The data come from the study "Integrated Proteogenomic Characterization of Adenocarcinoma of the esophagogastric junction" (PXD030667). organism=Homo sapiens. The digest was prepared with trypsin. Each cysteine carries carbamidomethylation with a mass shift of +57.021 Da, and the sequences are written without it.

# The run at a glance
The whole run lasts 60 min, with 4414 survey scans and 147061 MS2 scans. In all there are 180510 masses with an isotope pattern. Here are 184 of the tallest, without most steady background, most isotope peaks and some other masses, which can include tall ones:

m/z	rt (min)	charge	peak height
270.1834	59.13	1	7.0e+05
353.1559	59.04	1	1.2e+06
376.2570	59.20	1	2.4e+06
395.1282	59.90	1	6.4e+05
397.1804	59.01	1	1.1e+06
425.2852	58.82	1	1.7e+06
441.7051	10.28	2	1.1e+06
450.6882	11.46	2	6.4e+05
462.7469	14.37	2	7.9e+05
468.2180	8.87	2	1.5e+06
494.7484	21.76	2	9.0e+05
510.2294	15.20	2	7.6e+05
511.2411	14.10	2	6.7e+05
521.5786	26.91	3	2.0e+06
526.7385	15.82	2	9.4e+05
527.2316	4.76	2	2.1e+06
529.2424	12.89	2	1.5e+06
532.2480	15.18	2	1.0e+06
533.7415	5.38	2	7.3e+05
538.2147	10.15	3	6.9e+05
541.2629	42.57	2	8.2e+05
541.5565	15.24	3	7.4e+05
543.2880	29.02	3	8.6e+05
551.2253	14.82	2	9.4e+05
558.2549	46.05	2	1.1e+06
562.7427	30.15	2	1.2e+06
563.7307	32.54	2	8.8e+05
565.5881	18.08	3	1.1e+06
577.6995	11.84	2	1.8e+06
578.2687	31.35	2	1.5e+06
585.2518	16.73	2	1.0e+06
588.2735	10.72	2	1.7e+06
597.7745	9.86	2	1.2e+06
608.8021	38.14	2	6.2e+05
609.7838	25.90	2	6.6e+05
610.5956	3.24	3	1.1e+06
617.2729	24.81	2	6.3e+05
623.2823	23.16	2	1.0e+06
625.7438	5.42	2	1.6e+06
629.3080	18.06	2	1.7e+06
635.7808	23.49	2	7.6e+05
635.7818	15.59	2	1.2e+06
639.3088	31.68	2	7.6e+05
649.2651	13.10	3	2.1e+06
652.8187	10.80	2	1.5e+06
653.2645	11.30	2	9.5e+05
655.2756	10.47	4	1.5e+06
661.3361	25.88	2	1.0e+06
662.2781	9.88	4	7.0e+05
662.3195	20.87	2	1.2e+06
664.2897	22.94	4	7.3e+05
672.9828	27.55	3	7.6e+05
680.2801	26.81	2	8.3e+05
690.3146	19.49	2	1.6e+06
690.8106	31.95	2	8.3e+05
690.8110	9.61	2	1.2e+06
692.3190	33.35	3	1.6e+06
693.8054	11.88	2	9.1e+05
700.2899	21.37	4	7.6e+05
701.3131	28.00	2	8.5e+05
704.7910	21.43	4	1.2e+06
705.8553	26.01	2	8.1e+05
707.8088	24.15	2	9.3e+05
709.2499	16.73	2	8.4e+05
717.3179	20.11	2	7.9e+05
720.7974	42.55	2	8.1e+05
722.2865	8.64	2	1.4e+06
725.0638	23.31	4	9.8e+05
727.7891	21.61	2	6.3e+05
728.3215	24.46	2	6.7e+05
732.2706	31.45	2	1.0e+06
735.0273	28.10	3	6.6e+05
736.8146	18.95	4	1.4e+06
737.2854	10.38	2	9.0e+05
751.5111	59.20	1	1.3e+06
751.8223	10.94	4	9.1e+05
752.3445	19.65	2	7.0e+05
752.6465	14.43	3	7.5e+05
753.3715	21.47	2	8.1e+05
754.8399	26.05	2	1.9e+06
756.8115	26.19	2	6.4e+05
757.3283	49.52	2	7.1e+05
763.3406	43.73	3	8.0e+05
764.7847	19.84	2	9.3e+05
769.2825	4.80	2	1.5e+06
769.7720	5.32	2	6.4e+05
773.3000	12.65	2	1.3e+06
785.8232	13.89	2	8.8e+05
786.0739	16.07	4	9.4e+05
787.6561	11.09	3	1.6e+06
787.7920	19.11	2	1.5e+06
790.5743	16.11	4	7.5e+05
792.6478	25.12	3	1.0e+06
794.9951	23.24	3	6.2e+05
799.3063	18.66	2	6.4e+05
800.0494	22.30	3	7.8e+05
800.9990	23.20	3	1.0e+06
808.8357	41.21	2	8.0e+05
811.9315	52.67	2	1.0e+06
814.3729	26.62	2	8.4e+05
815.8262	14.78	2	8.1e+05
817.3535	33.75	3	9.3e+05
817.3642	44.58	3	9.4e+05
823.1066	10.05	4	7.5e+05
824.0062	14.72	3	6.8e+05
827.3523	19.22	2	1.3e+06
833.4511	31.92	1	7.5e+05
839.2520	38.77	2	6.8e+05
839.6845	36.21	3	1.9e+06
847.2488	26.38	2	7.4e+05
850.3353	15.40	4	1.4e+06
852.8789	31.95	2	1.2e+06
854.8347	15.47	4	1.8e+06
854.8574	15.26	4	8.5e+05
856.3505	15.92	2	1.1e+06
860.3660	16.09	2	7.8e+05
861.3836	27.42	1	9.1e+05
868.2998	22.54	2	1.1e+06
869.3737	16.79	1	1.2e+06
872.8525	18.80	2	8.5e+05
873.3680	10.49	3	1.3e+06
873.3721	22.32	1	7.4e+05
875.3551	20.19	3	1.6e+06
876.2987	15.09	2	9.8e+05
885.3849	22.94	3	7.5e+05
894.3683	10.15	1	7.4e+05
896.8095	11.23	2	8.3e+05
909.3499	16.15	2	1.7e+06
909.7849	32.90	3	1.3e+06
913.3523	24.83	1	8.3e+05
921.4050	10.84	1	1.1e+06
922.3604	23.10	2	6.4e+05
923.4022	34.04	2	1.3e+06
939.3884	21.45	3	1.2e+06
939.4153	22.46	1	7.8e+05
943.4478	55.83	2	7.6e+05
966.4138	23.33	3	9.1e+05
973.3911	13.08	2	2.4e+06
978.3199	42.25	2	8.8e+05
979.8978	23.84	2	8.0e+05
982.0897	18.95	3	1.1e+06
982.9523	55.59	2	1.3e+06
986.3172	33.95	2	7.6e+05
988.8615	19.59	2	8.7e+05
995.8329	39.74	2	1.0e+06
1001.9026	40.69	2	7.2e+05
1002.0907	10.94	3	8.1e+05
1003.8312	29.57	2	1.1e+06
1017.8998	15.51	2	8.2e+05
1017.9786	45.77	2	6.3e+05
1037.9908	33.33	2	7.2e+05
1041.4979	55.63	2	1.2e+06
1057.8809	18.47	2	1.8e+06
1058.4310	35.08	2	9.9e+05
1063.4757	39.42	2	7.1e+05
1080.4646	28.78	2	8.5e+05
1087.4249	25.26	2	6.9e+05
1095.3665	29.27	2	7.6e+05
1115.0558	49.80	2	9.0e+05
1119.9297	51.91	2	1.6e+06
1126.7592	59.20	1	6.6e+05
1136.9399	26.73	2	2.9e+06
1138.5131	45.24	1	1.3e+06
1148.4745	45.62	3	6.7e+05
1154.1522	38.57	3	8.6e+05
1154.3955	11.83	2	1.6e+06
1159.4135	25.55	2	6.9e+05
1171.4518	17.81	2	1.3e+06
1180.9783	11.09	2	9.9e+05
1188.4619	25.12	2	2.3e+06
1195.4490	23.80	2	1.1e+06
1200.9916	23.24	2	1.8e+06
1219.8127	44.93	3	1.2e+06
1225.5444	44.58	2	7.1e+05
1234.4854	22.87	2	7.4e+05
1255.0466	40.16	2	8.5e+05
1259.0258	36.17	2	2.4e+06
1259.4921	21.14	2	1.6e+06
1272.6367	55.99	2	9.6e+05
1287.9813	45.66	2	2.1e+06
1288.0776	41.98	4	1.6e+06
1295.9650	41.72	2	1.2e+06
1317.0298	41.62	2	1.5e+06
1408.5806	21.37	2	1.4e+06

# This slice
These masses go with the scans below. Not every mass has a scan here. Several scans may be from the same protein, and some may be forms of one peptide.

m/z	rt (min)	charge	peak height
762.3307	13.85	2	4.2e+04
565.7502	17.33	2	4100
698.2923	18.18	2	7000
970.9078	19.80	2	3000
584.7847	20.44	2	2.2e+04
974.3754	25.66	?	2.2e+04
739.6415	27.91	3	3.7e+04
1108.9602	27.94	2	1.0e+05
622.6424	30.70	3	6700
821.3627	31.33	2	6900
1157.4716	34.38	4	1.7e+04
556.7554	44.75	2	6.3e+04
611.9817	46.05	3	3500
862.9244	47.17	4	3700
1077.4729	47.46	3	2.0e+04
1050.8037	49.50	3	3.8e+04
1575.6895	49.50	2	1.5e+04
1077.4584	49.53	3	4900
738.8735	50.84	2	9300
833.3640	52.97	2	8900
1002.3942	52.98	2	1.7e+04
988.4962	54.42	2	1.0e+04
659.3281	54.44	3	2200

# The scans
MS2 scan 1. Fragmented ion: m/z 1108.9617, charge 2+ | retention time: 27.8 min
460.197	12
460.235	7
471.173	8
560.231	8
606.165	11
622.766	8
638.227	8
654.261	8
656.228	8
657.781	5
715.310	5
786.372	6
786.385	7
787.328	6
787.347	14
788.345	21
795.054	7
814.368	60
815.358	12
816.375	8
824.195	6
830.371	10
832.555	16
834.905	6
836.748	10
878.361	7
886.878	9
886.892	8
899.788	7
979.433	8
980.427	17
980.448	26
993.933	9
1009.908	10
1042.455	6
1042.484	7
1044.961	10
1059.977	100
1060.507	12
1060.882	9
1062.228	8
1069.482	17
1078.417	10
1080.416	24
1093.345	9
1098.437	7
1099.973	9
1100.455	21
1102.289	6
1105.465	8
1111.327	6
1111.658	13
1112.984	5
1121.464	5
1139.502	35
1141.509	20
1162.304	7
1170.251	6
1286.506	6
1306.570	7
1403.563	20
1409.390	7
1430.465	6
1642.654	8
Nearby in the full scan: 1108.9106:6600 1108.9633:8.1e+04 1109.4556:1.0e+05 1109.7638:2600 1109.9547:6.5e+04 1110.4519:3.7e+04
Matched peaks:
460.235,y6
715.310,b6
786.372,a7
814.368,b7
830.371,b16-H3PO4 2+
878.361,y18-NH3 2+
886.892,y18 2+
980.448,b9-H3PO4
1042.455,y12
1059.977,p-H3PO4 2+
1078.417,b9
1099.973,p-H2O 2+
1100.455,p-NH3 2+
1139.502,y13
1403.563,y15
1642.654,b15
Leading candidate: [Acetyl]-ASEDNRVPS[Phospho]PPPTGDDGGGGGR, probability 0.90
Protein: Lipopolysaccharide-responsive and beige-like anchor protein (LRBA, P50851)

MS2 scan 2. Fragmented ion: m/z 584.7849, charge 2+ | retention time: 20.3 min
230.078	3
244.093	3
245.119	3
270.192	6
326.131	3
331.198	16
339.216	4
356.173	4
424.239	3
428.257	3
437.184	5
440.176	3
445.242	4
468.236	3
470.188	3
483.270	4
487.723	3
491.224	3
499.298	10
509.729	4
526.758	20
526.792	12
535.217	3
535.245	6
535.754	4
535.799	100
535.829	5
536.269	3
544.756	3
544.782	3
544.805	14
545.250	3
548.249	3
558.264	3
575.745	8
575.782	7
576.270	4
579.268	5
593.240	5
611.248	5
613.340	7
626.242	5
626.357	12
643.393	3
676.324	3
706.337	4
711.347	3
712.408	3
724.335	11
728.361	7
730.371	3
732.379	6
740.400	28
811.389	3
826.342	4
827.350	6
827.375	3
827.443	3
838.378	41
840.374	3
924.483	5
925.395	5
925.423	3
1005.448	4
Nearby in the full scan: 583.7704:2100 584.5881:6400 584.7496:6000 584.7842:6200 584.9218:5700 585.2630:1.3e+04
Matched peaks:
270.192,b2
331.198,y3
339.216,b3-H3PO4
437.184,b3
445.242,y4
535.799,p-H3PO4 2+
575.782,p-H2O 2+
576.270,p-NH3 2+
593.240,b5-H2O
611.248,b5
626.357,b6-H3PO4
706.337,b6-H2O
724.335,b6
732.379,y7
740.400,b7-H3PO4
838.378,b7
924.483,b9-H3PO4
1005.448,b9-NH3
Leading candidate: RLS[Phospho]SSLNPSK, probability 0.98
Protein: Serine/threonine-protein kinase ATR (ATR, Q13535)

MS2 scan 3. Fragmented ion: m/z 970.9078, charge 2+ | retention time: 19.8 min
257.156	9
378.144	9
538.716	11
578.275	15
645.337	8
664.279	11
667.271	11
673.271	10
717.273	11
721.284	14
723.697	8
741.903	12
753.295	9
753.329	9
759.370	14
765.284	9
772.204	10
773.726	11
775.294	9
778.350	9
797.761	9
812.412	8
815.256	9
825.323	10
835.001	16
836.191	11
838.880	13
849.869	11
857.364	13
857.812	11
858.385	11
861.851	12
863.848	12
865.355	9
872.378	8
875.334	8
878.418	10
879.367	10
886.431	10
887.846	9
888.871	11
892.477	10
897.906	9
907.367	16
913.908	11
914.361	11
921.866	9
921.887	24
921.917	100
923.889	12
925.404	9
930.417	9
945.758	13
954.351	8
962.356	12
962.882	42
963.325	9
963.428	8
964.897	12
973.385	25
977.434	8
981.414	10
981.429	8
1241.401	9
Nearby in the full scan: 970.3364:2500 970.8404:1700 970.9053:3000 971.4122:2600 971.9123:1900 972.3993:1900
Matched peaks:
538.716,b9 2+
578.275,y5
673.271,b12-H2O 2+
717.273,b13-NH3 2+
753.329,b6
778.350,y7
825.323,b15-NH3 2+
857.812,y15 2+
865.355,y16-H3PO4 2+
879.367,b8-H3PO4
914.361,y16 2+
921.917,p-H3PO4 2+
Leading candidate: LINDCHGS[Phospho]VSEASSEQK, probability 0.60; else LINDCHGSVS[Phospho]EASSEQK, probability 0.25
The fragments leave the site open.
Protein: Lipopolysaccharide-responsive and beige-like anchor protein (LRBA, P50851)

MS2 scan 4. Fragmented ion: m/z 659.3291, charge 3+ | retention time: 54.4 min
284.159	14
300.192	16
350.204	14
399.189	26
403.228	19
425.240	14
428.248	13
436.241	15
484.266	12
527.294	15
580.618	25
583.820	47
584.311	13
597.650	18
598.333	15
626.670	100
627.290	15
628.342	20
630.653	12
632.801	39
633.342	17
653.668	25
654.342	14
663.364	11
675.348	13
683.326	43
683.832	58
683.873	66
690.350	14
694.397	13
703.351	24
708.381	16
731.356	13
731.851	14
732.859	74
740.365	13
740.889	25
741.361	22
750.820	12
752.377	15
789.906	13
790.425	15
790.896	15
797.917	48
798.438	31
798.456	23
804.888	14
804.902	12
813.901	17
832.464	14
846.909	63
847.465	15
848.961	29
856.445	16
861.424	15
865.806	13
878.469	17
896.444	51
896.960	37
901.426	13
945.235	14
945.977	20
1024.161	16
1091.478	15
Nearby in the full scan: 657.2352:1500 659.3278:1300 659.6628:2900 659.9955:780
Matched peaks:
284.159,b3
399.189,b4
403.228,y3
425.240,int(PVDI)
583.820,y11-H3PO4 2+
626.670,p-H3PO4 3+
632.801,y11 2+
683.326,y12 2+
683.832,y12 2+ iso1
683.873,y13-H3PO4 2+
732.859,y13 2+
797.917,y15-H3PO4 2+
846.909,y15 2+
847.465,y16-H3PO4 2+
896.444,y16 2+
901.426,b17 2+
Leading candidate: SPVDIVTGGIS[Phospho]PVRDLDR, probability 0.90
Protein: Lipopolysaccharide-responsive and beige-like anchor protein (LRBA, P50851)

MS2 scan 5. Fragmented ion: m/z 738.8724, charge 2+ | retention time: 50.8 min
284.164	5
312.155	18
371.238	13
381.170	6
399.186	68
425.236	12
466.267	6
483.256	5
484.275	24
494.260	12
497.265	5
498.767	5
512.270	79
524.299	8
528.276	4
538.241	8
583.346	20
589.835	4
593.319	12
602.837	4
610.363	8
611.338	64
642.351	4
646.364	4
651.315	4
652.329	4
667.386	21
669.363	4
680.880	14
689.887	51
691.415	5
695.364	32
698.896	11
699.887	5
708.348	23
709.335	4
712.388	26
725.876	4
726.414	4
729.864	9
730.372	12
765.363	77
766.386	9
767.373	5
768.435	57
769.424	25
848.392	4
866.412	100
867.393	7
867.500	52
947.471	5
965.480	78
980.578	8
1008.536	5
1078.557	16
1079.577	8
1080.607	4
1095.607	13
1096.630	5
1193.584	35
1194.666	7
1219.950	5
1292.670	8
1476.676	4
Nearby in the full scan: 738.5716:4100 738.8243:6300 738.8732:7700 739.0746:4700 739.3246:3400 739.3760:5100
Matched peaks:
284.164,b3
312.155,int(PVD)
371.238,y3
381.170,b4-H2O
399.186,b4
425.236,int(PVDI)
484.275,a5
494.260,b5-H2O
512.270,b5
538.241,y4
583.346,a6
593.319,b6-H2O
610.363,y6-H3PO4
611.338,b6
646.364,y13-H3PO4 2+
651.315,y5
667.386,y7-H3PO4
689.887,p-H3PO4 2+
695.364,y13 2+
708.348,y6
712.388,b7
729.864,p-H2O 2+
730.372,p-NH3 2+
765.363,y7
768.435,y8-H3PO4
769.424,b8
848.392,y8-H2O
866.412,y8
867.500,y9-H3PO4
947.471,y9-H2O
965.480,y9
980.578,y10-H3PO4
1008.536,b11-H3PO4
1078.557,y10
1095.607,y11-H3PO4
1193.584,y11
1194.666,y12-H3PO4
1292.670,y12
Leading candidate: SPVDIVTGGIS[Phospho]PVR, probability 0.99
Protein: Lipopolysaccharide-responsive and beige-like anchor protein (LRBA, P50851)

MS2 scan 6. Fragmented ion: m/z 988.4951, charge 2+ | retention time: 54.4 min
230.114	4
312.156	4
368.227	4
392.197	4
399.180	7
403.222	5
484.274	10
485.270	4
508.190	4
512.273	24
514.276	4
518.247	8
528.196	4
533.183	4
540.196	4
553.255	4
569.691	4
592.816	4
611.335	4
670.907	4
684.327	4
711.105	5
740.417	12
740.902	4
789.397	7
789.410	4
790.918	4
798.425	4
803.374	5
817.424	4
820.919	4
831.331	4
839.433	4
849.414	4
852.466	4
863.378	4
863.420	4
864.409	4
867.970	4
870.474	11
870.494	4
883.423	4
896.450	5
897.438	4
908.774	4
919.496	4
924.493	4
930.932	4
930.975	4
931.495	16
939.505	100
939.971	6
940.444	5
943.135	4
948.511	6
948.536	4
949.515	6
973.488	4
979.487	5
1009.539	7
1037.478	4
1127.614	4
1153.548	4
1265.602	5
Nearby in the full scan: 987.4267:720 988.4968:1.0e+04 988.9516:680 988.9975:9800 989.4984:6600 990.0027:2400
The same neutral mass as scan 4, in a different charge state and at about the same time. The peaks in common include scan 4's b4, y3 and y16 2+.
Matched peaks:
312.156,int(PVD)
399.180,b4
403.222,y3
484.274,a5
512.273,b5
518.247,y4
611.335,b6
740.417,y14-H3PO4 2+
789.410,y14 2+
852.466,y7-H2O
870.474,y7
896.450,y16 2+
939.505,b10
979.487,p-H2O 2+
1037.478,y8
Leading candidate: SPVDIVTGGIS[Phospho]PVRDLDR, probability 0.65; else SPVDIVT[Phospho]GGISPVRDLDR, probability 0.25
The fragments leave the site open.
Protein: Lipopolysaccharide-responsive and beige-like anchor protein (LRBA, P50851)

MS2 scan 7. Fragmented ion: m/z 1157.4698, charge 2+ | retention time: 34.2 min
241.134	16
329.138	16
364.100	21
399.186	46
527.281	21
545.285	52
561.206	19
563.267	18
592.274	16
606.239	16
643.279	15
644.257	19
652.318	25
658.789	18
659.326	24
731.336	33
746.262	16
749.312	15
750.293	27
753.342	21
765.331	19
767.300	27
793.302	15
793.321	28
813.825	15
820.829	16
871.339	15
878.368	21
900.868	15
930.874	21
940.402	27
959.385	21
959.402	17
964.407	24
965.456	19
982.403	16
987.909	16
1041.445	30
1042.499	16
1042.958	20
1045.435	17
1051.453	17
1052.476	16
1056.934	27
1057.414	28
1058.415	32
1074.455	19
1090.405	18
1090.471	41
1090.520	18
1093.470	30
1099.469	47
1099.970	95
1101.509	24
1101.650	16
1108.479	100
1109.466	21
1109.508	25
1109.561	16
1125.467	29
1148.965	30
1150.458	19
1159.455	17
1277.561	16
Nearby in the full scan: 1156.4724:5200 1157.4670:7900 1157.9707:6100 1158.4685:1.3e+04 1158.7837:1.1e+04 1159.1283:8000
Matched peaks:
399.186,b4
545.285,y5-H3PO4
643.279,y5
659.326,y6-H3PO4
765.331,a7
793.321,b7
820.829,y14-H2O 2+
878.368,y15 2+
940.402,b8
982.403,y8-H2O
1041.445,b9
1057.414,y9
1058.415,y9 iso1
1074.455,y10-H3PO4
1099.970,y19 2+
1108.479,p-H3PO4 2+
1148.965,p-NH3 2+
Leading candidate: DSPVCPHFTTN[Deamidated]GNENS[Phospho]SIEK, probability 0.30; else DSPVCPHFTTNGNENSS[Phospho]IEK selected as M+1, probability 0.10; else DSPVCPHFTTNGNEN[Deamidated]S[Phospho]SIEK, probability 0.10; else other, probability 0.50
Protein: Lipopolysaccharide-responsive and beige-like anchor protein (LRBA, P50851), if the peptide is right

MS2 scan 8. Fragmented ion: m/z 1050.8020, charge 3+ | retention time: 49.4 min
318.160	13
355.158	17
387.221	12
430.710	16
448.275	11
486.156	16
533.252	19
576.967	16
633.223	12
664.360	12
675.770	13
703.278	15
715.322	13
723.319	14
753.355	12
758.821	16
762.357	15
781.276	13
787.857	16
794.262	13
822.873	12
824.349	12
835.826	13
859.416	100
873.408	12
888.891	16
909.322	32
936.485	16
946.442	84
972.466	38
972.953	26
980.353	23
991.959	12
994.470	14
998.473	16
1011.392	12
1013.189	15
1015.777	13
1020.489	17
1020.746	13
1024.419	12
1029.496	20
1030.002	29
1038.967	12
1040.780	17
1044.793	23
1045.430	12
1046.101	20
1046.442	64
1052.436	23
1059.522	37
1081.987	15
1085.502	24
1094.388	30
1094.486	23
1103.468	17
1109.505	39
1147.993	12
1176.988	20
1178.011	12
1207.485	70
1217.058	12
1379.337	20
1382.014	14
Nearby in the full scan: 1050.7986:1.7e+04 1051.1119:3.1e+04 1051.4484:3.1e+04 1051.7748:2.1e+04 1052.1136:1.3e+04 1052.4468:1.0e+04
Matched peaks:
355.158,b4-H3PO4
533.252,y5
633.223,b6-H2O
762.357,y8
859.416,y9
873.408,y17 2+
909.322,b8
946.442,y10
972.466,y19 2+
980.353,b9
1020.489,y20-NH3 2+
1044.793,p-H2O 3+
1059.522,y11
1094.388,b10
1109.505,b11-H3PO4
1207.485,b11
Leading candidate: VEGS[Phospho]PTEEANLPTELQDNSLSPAASEAGEK, probability 0.85; else other, probability 0.15
Protein: Lipopolysaccharide-responsive and beige-like anchor protein (LRBA, P50851)

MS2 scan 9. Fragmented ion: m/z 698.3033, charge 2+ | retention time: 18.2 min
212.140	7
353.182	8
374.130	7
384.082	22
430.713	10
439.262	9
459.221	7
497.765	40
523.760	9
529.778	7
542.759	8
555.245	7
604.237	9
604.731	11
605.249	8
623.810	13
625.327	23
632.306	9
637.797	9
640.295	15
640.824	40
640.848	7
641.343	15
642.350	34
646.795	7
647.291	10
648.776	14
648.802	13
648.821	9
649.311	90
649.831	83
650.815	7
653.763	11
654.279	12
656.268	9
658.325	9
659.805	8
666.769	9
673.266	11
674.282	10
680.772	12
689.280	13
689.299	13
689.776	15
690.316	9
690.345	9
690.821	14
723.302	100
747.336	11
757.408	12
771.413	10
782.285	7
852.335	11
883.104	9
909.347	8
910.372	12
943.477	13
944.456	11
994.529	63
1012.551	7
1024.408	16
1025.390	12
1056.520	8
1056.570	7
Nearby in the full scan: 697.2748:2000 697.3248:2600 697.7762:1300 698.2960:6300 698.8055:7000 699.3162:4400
Matched peaks:
604.237,y13-H2O 2+
604.731,y13-NH3 2+
625.327,y7-H3PO4
649.311,p-H3PO4 2+
673.266,b8
689.280,p-H2O 2+
689.776,p-NH3 2+
723.302,y7
852.335,y8
1024.408,y10
Leading candidate: GLGGSDGEPASGS[Phospho]PK, probability 0.50; else GLGGSDGEPAS[Phospho]GSPK, probability 0.10; else other, probability 0.40
The fragments leave the site open.
Protein: Pecanex-like protein 3 (PCNX3, Q9H6A9), if the peptide is right

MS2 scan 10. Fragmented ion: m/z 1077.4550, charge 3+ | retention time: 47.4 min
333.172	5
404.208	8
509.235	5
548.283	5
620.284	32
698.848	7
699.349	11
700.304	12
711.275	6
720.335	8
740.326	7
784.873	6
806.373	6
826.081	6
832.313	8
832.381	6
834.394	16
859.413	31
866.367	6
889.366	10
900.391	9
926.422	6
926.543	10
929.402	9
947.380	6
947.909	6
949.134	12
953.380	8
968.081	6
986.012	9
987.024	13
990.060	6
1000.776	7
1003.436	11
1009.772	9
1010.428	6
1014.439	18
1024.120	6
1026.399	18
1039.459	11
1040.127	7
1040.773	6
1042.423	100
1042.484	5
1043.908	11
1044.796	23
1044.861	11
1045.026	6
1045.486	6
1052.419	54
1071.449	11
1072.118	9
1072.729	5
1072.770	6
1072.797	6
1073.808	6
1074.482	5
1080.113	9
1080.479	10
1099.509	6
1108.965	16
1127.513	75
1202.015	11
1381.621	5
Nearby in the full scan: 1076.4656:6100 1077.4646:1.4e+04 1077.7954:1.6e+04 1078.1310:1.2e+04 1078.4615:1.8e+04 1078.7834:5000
Matched peaks:
333.172,y3
404.208,y4
620.284,y6
700.304,b7
832.313,y15 2+
859.413,y9
900.391,b9
953.380,y17 2+
1003.436,y19-H3PO4 2+
1014.439,b10
1026.399,y10
1043.908,y19-NH3 2+
1044.796,p-H3PO4 3+
1052.419,y19 2+
1071.449,p-H2O 3+
1108.965,y20 2+
1127.513,b11
Leading candidate: VEGSPTEEANLPTELQDNS[Phospho]LS[Phospho]PAASEAGEK, probability 0.85; else other, probability 0.15
Protein: Lipopolysaccharide-responsive and beige-like anchor protein (LRBA, P50851)

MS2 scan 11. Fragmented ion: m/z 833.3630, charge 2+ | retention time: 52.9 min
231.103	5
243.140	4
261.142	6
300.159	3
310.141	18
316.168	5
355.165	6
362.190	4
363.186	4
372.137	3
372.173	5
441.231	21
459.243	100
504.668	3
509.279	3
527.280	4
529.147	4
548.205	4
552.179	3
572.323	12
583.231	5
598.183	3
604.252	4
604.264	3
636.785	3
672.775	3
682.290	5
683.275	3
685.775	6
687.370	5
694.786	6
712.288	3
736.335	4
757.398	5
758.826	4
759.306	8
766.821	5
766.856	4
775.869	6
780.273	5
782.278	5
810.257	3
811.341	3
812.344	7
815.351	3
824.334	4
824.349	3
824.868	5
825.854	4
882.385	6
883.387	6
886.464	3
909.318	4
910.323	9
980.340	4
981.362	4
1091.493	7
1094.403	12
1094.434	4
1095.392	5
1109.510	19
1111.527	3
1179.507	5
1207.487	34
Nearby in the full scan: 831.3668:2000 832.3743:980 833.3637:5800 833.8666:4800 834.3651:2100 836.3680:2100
Relative to scan 8, this peptide measures about 1484.67 Da lighter. The peaks in common include scan 8's b8, b9, b10 and b11.
Matched peaks:
261.142,y2
355.165,b4-H3PO4
362.190,y3
441.231,y4-H2O
459.243,y4
572.323,y5
682.290,b7-H3PO4
757.398,y7
780.273,b7
811.341,b8-H3PO4
824.349,p-H2O 2+
824.868,p-NH3 2+
882.385,b9-H3PO4
883.387,b9-H3PO4 iso1
886.464,y8
909.318,b8
980.340,b9
1094.403,b10
1109.510,b11-H3PO4
1207.487,b11
Leading candidate: VEGS[Phospho]PTEEANLPTEL, probability 0.90; else VEGSPT[Phospho]EEANLPTEL, probability 0.05
The fragments leave the site open.
Protein: Lipopolysaccharide-responsive and beige-like anchor protein (LRBA, P50851)

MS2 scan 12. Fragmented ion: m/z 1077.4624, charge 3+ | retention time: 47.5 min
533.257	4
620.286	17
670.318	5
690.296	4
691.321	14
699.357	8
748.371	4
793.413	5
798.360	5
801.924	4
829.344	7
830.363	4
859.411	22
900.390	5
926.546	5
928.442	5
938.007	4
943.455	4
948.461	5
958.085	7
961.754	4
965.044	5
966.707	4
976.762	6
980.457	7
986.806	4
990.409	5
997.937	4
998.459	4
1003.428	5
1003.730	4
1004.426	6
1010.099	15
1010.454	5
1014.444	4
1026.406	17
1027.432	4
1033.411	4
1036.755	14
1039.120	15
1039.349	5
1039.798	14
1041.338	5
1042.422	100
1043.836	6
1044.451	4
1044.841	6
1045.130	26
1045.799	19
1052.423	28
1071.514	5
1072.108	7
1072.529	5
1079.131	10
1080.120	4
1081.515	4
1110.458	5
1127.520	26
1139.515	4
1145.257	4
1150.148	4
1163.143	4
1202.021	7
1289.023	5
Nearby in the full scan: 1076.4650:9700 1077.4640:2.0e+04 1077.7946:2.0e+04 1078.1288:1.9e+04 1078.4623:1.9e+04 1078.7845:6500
The same precursor as scan 10 and at about the same time. The peaks in common include that scan's b9, b10, b11, y6, y9, y10 and y19 2+.
Matched peaks:
533.257,y5
620.286,y6
691.321,y7
829.344,b8
859.411,y9
900.390,b9
928.442,y10-H3PO4
1003.428,y19-H3PO4 2+
1014.444,b10
1026.406,y10
1052.423,y19 2+
1127.520,b11
Leading candidate: VEGSPTEEANLPTELQDNS[Phospho]LS[Phospho]PAASEAGEK, probability 0.70; else VEGSPTEEANLPT[Phospho]ELQDNSLS[Phospho]PAASEAGEK, probability 0.20
The fragments leave the site open.
Protein: Lipopolysaccharide-responsive and beige-like anchor protein (LRBA, P50851)

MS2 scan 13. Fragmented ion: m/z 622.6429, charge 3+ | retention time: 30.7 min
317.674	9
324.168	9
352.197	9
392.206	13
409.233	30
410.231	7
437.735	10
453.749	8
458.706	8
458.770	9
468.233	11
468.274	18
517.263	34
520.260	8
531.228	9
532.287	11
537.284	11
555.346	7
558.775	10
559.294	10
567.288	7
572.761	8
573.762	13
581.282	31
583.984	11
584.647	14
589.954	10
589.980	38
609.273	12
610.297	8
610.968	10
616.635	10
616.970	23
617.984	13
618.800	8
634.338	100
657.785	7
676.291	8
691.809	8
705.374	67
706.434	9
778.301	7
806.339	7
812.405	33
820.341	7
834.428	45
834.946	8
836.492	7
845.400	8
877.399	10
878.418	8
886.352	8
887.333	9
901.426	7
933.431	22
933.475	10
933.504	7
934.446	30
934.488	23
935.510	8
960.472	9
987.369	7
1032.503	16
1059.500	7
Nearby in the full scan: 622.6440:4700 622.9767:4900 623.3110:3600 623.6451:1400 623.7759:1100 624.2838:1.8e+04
Matched peaks:
317.674,y5 2+
392.206,y3-NH3
409.233,y3
458.706,b8-NH3 2+
520.260,y4-NH3
532.287,b10-H3PO4 2+
537.284,y4
555.346,b5
572.761,b10-NH3 2+
581.282,b10 2+
589.980,p-H3PO4 3+
616.635,p-H2O 3+
616.970,p-NH3 3+
634.338,y5
691.809,y12 2+
705.374,y6
812.405,y14 2+
834.428,y7
933.431,b8
933.504,y8
1032.503,b9
Leading candidate: LELKAS[Phospho]PNVEAPQPHR, probability 0.99
Protein: Lipopolysaccharide-responsive and beige-like anchor protein (LRBA, P50851)

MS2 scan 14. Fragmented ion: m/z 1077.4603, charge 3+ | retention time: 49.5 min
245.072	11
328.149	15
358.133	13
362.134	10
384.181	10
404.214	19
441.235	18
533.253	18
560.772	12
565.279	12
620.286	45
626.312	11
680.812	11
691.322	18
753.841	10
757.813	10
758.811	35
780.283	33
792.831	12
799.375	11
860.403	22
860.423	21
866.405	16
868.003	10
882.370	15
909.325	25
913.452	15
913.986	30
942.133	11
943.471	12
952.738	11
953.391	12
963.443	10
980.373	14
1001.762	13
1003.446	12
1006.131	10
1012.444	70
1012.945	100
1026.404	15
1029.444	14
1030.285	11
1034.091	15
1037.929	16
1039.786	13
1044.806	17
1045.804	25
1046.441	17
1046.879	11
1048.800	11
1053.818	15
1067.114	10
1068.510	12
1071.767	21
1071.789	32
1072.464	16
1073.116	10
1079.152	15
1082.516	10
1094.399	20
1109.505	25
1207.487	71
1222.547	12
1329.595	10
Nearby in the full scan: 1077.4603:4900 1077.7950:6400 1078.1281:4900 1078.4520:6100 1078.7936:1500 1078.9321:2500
The same precursor as scan 10, but 2 min later. A modification may sit on another residue here, which would move the fragments between the two sites. Shared peaks include scan 10's y4, y6 and y10.
Matched peaks:
328.149,int(PTE)
358.133,int(QDN)
404.214,y4
441.235,int(LPTE)
533.253,y5
620.286,y6
691.322,y7
780.283,b7
882.370,b9-H3PO4
909.325,b8
963.443,y19-H3PO4 2+
980.373,b9
1003.446,y19-H2O 2+
1012.444,y19 2+
1012.945,y19 2+ iso1
1026.404,y10
1044.806,p-H3PO4 3+
1071.789,p-NH3 3+
1094.399,b10
1109.505,b11-H3PO4
1207.487,b11
Leading candidate: VEGS[Phospho]PTEEANLPTELQDNSLS[Phospho]PAASEAGEK, probability 0.80; else VEGSPT[Phospho]EEANLPTELQDNSLS[Phospho]PAASEAGEK, probability 0.05
The fragments leave the site open.
Protein: Lipopolysaccharide-responsive and beige-like anchor protein (LRBA, P50851)

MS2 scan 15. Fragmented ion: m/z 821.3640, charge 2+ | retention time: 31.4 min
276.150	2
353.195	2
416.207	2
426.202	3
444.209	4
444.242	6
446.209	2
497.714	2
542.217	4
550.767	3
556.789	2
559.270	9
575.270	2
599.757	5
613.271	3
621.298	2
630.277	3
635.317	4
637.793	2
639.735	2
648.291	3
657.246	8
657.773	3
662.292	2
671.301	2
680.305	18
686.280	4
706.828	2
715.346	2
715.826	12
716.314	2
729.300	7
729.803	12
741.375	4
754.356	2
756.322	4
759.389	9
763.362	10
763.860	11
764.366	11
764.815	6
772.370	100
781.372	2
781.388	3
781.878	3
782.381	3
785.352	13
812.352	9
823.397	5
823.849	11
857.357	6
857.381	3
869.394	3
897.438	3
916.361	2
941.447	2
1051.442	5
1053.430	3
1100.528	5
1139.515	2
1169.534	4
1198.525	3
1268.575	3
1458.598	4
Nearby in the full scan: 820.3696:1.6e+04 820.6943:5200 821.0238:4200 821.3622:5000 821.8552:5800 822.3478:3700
Matched peaks:
276.150,y2
426.202,b5-H2O
444.209,b5
444.242,y4-H3PO4
497.714,y8 2+
542.217,y4
550.767,y10-H3PO4 2+
559.270,y5-H3PO4
599.757,y10 2+
630.277,b7-H2O
648.291,b7
657.246,y5
680.305,y13-H3PO4 2+
715.826,y14-H3PO4 2+
729.300,y13 2+
729.803,y13 2+ iso1
756.322,y6
759.389,y7-H3PO4
764.815,y14 2+
772.370,p-H3PO4 2+
785.352,b8
812.352,p-H2O 2+
857.357,y7
1051.442,y9
1100.528,y10-H3PO4
1169.534,b12-H3PO4
1198.525,y10
1268.575,b13-H3PO4
Leading candidate: LASGDFGHTVDS[Phospho]VEK, probability 0.99
Protein: Spectrin beta chain, erythrocytic (SPTB, P11277)

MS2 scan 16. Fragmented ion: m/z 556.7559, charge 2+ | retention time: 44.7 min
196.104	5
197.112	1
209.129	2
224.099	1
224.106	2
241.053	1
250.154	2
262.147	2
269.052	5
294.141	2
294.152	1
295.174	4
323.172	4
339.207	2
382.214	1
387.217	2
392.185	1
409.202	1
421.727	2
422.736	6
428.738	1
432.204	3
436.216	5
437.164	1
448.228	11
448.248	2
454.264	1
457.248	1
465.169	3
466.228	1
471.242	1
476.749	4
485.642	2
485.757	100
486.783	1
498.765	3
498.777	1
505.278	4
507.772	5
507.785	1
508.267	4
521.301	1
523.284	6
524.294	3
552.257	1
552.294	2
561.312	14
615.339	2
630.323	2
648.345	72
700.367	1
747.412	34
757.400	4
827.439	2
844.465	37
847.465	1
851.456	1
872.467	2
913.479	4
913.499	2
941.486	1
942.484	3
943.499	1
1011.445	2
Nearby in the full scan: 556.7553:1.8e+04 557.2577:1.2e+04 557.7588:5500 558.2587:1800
Matched peaks:
262.147,y2
269.052,b2
422.736,y7 2+
448.228,y3
457.248,y8-H3PO4 2+
465.169,b4
507.772,p-H3PO4 2+
561.312,y4
648.345,y5
747.412,y6
827.439,y7-NH3
844.465,y7
Leading candidate: TS[Phospho]PVSLWSR, probability 0.98
Protein: Spectrin beta chain, erythrocytic (SPTB, P11277)

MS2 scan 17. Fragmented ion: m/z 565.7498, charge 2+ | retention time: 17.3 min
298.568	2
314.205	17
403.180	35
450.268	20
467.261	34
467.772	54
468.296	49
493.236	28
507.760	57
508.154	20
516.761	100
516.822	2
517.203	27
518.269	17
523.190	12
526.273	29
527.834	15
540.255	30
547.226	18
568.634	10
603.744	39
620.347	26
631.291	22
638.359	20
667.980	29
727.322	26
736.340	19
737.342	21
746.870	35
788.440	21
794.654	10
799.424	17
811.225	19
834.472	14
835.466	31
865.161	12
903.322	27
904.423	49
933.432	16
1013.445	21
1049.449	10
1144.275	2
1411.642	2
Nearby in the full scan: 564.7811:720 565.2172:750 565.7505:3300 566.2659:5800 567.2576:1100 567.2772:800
Matched peaks:
403.180,y7-H3PO4 2+
468.296,y4
516.761,p-H3PO4 2+
631.291,y5-H2O
638.359,y6-H3PO4
736.340,y6
903.322,y7
904.423,y8-H3PO4
Leading candidate: KVS[Phospho]ST[Phospho]PPVR, probability 0.70; else KVS[Phospho]S[Phospho]TPPVR, probability 0.25
The fragments leave the site open.
Protein: Pecanex-like protein 3 (PCNX3, Q9H6A9)

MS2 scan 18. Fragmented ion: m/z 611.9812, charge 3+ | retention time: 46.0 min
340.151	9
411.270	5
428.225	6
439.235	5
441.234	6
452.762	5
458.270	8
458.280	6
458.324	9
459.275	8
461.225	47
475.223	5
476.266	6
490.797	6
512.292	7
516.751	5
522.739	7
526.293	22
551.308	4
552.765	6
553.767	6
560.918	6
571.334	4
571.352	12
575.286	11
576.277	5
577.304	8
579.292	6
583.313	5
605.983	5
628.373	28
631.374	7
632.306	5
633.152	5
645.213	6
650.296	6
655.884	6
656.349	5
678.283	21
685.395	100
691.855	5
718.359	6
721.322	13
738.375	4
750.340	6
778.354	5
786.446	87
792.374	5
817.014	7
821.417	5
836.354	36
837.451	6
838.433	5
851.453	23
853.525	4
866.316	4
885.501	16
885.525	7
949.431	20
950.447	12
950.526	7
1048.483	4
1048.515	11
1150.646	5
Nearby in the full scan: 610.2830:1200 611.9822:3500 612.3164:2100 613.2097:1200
Matched peaks:
458.270,y4
475.223,b9 2+
490.797,y10-H2O 2+
526.293,b11-H3PO4 2+
571.352,y5
575.286,b11 2+
583.313,b13-H3PO4 2+
605.983,p-H2O 3+
628.373,y6
632.306,b13 2+
685.395,y7
721.322,b7
738.375,b8-H3PO4
786.446,y8
821.417,b17-H2O 2+
836.354,b8
838.433,y16 2+
851.453,b9-H3PO4
885.525,y9
949.431,b9
950.526,b10-H3PO4
1048.515,b10
Leading candidate: SAAKS[Phospho]PVDIVTGGISPVR, probability 0.90; else S[Phospho]AAKSPVDIVTGGISPVR, probability 0.10
The fragments leave the site open.
Protein: Lipopolysaccharide-responsive and beige-like anchor protein (LRBA, P50851)

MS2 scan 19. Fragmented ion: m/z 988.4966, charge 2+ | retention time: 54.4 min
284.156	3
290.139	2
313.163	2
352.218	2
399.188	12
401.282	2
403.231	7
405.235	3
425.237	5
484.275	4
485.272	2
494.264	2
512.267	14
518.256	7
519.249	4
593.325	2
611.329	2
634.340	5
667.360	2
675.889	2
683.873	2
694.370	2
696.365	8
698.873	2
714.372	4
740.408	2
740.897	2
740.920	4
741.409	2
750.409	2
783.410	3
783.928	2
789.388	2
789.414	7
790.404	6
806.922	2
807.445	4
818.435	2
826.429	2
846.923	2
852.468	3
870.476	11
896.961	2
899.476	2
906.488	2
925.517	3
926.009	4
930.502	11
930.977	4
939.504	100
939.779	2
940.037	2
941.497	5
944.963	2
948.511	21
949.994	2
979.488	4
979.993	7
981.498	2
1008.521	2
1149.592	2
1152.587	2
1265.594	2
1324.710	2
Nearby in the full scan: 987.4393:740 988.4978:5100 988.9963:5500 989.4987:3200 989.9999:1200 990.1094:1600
The same neutral mass as scan 4, in a different charge state and at about the same time. Shared peaks include that scan's b3, b4, y3 and y15 2+.
Matched peaks:
284.156,b3
399.188,b4
403.231,y3
425.237,int(PVDI)
484.275,a5
494.264,b5-H2O
512.267,b5
518.256,y4
593.325,b6-H2O
611.329,b6
634.340,y12-H3PO4 2+
683.873,y13-H3PO4 2+
694.370,b7-H2O
696.365,int(PVRDLD)
740.408,y14-H3PO4 2+
789.414,y14 2+
826.429,b9
846.923,y15 2+
852.468,y7-H2O
870.476,y7
939.504,b10
944.963,y17 2+
979.488,p-H2O 2+
979.993,p-NH3 2+
1008.521,b11-H3PO4
Leading candidate: SPVDIVTGGIS[Phospho]PVRDLDR, probability 0.98
Protein: Lipopolysaccharide-responsive and beige-like anchor protein (LRBA, P50851)

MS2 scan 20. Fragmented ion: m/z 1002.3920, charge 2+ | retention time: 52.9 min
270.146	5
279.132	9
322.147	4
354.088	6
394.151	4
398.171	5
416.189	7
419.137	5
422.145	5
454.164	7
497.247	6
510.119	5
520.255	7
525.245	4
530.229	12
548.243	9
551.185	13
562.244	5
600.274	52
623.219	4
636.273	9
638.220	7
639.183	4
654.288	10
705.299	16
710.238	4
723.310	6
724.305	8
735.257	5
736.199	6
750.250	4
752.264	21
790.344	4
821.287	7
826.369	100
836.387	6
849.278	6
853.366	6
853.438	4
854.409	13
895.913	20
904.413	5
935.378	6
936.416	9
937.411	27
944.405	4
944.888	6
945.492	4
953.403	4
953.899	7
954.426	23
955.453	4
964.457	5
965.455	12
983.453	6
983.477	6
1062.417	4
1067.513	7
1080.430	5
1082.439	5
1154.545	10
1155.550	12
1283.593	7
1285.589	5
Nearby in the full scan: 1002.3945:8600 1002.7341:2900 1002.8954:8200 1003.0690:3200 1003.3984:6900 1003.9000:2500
Matched peaks:
270.146,b3-H3PO4
279.132,y2
322.147,int(PSH)
416.189,y3
548.243,int(PEPSH)
600.274,y5
623.219,b5-H3PO4
752.264,b6-H3PO4
826.369,y7
936.416,y8-H2O
937.411,y8-NH3
953.403,p-H3PO4 2+
953.899,p-H3PO4 2+ iso1
954.426,y8
1067.513,y9
1080.430,b9-H3PO4
1154.545,y10
1155.550,y10 iso1
1283.593,y11
Leading candidate: LSS[Phospho]S[Phospho]WESLQPEPSHPY, probability 0.45; else LS[Phospho]SS[Phospho]WESLQPEPSHPY, probability 0.45; else LS[Phospho]S[Phospho]SWESLQPEPSHPY, probability 0.05
The fragments leave the site open.
Protein: Spectrin beta chain, erythrocytic (SPTB, P11277)

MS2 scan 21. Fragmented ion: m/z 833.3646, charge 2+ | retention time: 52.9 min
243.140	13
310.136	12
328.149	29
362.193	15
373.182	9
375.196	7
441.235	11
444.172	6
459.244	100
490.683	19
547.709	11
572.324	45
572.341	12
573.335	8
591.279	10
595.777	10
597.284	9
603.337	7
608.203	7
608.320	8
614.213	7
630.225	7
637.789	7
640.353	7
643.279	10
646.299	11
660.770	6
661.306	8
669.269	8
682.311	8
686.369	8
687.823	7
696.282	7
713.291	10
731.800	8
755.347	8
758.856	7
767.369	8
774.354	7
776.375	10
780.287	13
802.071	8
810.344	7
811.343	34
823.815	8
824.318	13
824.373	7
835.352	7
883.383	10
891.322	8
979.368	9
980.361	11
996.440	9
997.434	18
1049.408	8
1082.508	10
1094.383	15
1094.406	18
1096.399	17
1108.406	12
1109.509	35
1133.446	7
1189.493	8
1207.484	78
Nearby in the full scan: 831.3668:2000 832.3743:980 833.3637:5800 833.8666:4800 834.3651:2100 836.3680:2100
The same precursor as scan 11 and at about the same time. Recurring here: scan 11's b7, b9, b10, b11, y3, y4 and y5.
Matched peaks:
328.149,int(PTE)
362.193,y3
441.235,y4-H2O
444.172,int(EEAN)
459.244,y4
572.324,y5
682.311,b7-H3PO4
686.369,y6
780.287,b7
811.343,b8-H3PO4
824.373,p-H2O 2+
891.322,b8-H2O
980.361,b9
996.440,b10-H3PO4
1094.406,b10
1109.509,b11-H3PO4
1189.493,b11-H2O
1207.484,b11
Leading candidate: VEGS[Phospho]PTEEANLPTEL, probability 0.70; else VEGSPT[Phospho]EEANLPTEL, probability 0.15
The fragments leave the site open.
Protein: Lipopolysaccharide-responsive and beige-like anchor protein (LRBA, P50851)

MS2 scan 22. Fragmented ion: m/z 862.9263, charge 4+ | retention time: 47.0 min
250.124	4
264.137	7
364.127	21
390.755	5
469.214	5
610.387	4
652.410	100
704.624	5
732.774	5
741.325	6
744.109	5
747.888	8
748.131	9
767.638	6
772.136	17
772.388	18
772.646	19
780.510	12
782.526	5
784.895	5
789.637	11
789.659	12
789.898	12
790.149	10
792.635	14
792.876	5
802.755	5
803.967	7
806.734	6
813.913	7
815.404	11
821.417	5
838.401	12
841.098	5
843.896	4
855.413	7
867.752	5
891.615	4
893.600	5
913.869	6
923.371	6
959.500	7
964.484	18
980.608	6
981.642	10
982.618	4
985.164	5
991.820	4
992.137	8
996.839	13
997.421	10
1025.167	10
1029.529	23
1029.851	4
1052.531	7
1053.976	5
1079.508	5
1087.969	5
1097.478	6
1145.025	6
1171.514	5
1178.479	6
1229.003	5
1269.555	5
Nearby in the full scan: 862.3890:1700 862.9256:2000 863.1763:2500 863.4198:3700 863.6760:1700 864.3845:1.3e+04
Matched peaks:
364.127,b3
390.755,y7 2+
652.410,y6
772.136,y32 4+
772.388,y32 4+ iso1
772.646,y32 4+ iso2
780.510,y7
802.755,y25 3+
841.098,y26 3+
893.600,y8
913.869,b19-NH3 2+
964.484,y30 3+
980.608,y9
996.839,y31 3+
1178.479,b25 2+
1269.555,b27-H2O 2+
Leading candidate: VPS[Phospho]PPPTGDDGGGGGREETPTEGGALSLKPGLPIR, probability 0.70; else VPSPPPTGDDGGGGGREET[Phospho]PTEGGALSLKPGLPIR, probability 0.10; else other, probability 0.20
The fragments leave the site open.
Protein: Lipopolysaccharide-responsive and beige-like anchor protein (LRBA, P50851), if the peptide is right

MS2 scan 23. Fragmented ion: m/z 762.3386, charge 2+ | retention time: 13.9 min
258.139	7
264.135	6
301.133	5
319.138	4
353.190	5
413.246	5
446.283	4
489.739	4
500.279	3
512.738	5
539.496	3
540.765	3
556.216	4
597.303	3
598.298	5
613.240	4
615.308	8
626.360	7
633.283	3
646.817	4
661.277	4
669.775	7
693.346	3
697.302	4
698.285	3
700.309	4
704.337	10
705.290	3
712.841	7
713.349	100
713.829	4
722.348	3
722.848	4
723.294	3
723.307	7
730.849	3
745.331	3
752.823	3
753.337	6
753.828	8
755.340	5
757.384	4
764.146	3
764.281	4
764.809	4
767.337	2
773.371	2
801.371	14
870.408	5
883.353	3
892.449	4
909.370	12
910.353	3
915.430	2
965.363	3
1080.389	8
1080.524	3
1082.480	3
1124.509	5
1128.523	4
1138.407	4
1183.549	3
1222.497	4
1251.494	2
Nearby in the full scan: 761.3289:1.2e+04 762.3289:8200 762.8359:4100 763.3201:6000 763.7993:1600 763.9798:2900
Matched peaks:
413.246,b5
500.279,b6
556.216,y11 2+
597.303,b7-H2O
613.240,y13 2+
615.308,b7
661.277,y14-NH3 2+
669.775,y14 2+
698.285,y15 2+
705.290,y7-H2O
713.349,p-H3PO4 2+
723.307,y7
753.337,p-H2O 2+
753.828,p-NH3 2+
773.371,a9
801.371,b9
909.370,y9
Leading candidate: KGLGGSDGEPASGS[Phospho]PK, probability 0.60; else KGLGGSDGEPAS[Phospho]GSPK, probability 0.25
The fragments leave the site open.
Protein: Pecanex-like protein 3 (PCNX3, Q9H6A9)

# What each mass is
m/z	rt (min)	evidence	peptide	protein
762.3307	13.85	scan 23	KGLGGSDGEPASGS[Phospho]PK (site uncertain)	PCNX3
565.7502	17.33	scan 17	KVS[Phospho]ST[Phospho]PPVR (site uncertain)	PCNX3
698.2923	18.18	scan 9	GLGGSDGEPASGS[Phospho]PK (only a guess)	PCNX3, if the peptide is right
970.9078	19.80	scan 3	LINDCHGS[Phospho]VSEASSEQK (site uncertain)	LRBA
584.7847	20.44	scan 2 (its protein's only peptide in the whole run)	RLS[Phospho]SSLNPSK	ATR (rests on one peptide)
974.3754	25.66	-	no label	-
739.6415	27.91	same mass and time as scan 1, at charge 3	[Acetyl]-ASEDNRVPS[Phospho]PPPTGDDGGGGGR	LRBA
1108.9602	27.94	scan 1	[Acetyl]-ASEDNRVPS[Phospho]PPPTGDDGGGGGR	LRBA
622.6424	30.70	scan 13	LELKAS[Phospho]PNVEAPQPHR	LRBA
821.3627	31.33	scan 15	LASGDFGHTVDS[Phospho]VEK	SPTB
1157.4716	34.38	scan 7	DSPVCPHFTTN[Deamidated]GNENS[Phospho]SIEK (only a guess)	LRBA, if the peptide is right
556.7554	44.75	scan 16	TS[Phospho]PVSLWSR	SPTB
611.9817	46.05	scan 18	SAAKS[Phospho]PVDIVTGGISPVR (site uncertain)	LRBA
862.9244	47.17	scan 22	VPS[Phospho]PPPTGDDGGGGGREETPTEGGALSLKPGLPIR (uncertain)	LRBA, if the peptide is right
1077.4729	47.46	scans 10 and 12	VEGSPTEEANLPTELQDNS[Phospho]LS[Phospho]PAASEAGEK	LRBA
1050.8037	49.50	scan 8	VEGS[Phospho]PTEEANLPTELQDNSLSPAASEAGEK	LRBA
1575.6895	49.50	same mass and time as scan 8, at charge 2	VEGS[Phospho]PTEEANLPTELQDNSLSPAASEAGEK	LRBA
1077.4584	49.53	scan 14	VEGS[Phospho]PTEEANLPTELQDNSLS[Phospho]PAASEAGEK (site uncertain)	LRBA
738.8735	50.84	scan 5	SPVDIVTGGIS[Phospho]PVR	LRBA
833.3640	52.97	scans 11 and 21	VEGS[Phospho]PTEEANLPTEL (site uncertain)	LRBA
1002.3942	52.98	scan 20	LSS[Phospho]S[Phospho]WESLQPEPSHPY (site uncertain)	SPTB
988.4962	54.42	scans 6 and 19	SPVDIVTGGIS[Phospho]PVRDLDR	LRBA
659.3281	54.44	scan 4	SPVDIVTGGIS[Phospho]PVRDLDR	LRBA

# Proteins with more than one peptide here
- Scans 1, 3, 4, 5, 6, 8, 10, 11, 12, 13, 14, 18, 19 and 21: 8 peptides of Lipopolysaccharide-responsive and beige-like anchor protein (LRBA, P50851). These scans cover residues 2-23, 1115-1144, 1224-1240, 1256-1271 and 1484-1505 of its 2863 residues. Scans 7 and 22 may belong here too.
- Scans 15, 16 and 20: 3 peptides of Spectrin beta chain, erythrocytic (SPTB, P11277). These scans cover residues 2032-2046 and 2113-2137 of its 2137 residues.
- Scans 17 and 23: 2 peptides of Pecanex-like protein 3 (PCNX3, Q9H6A9). These scans cover residues 125-133 and 1942-1957 of its 2034 residues. Scan 9 may belong here too.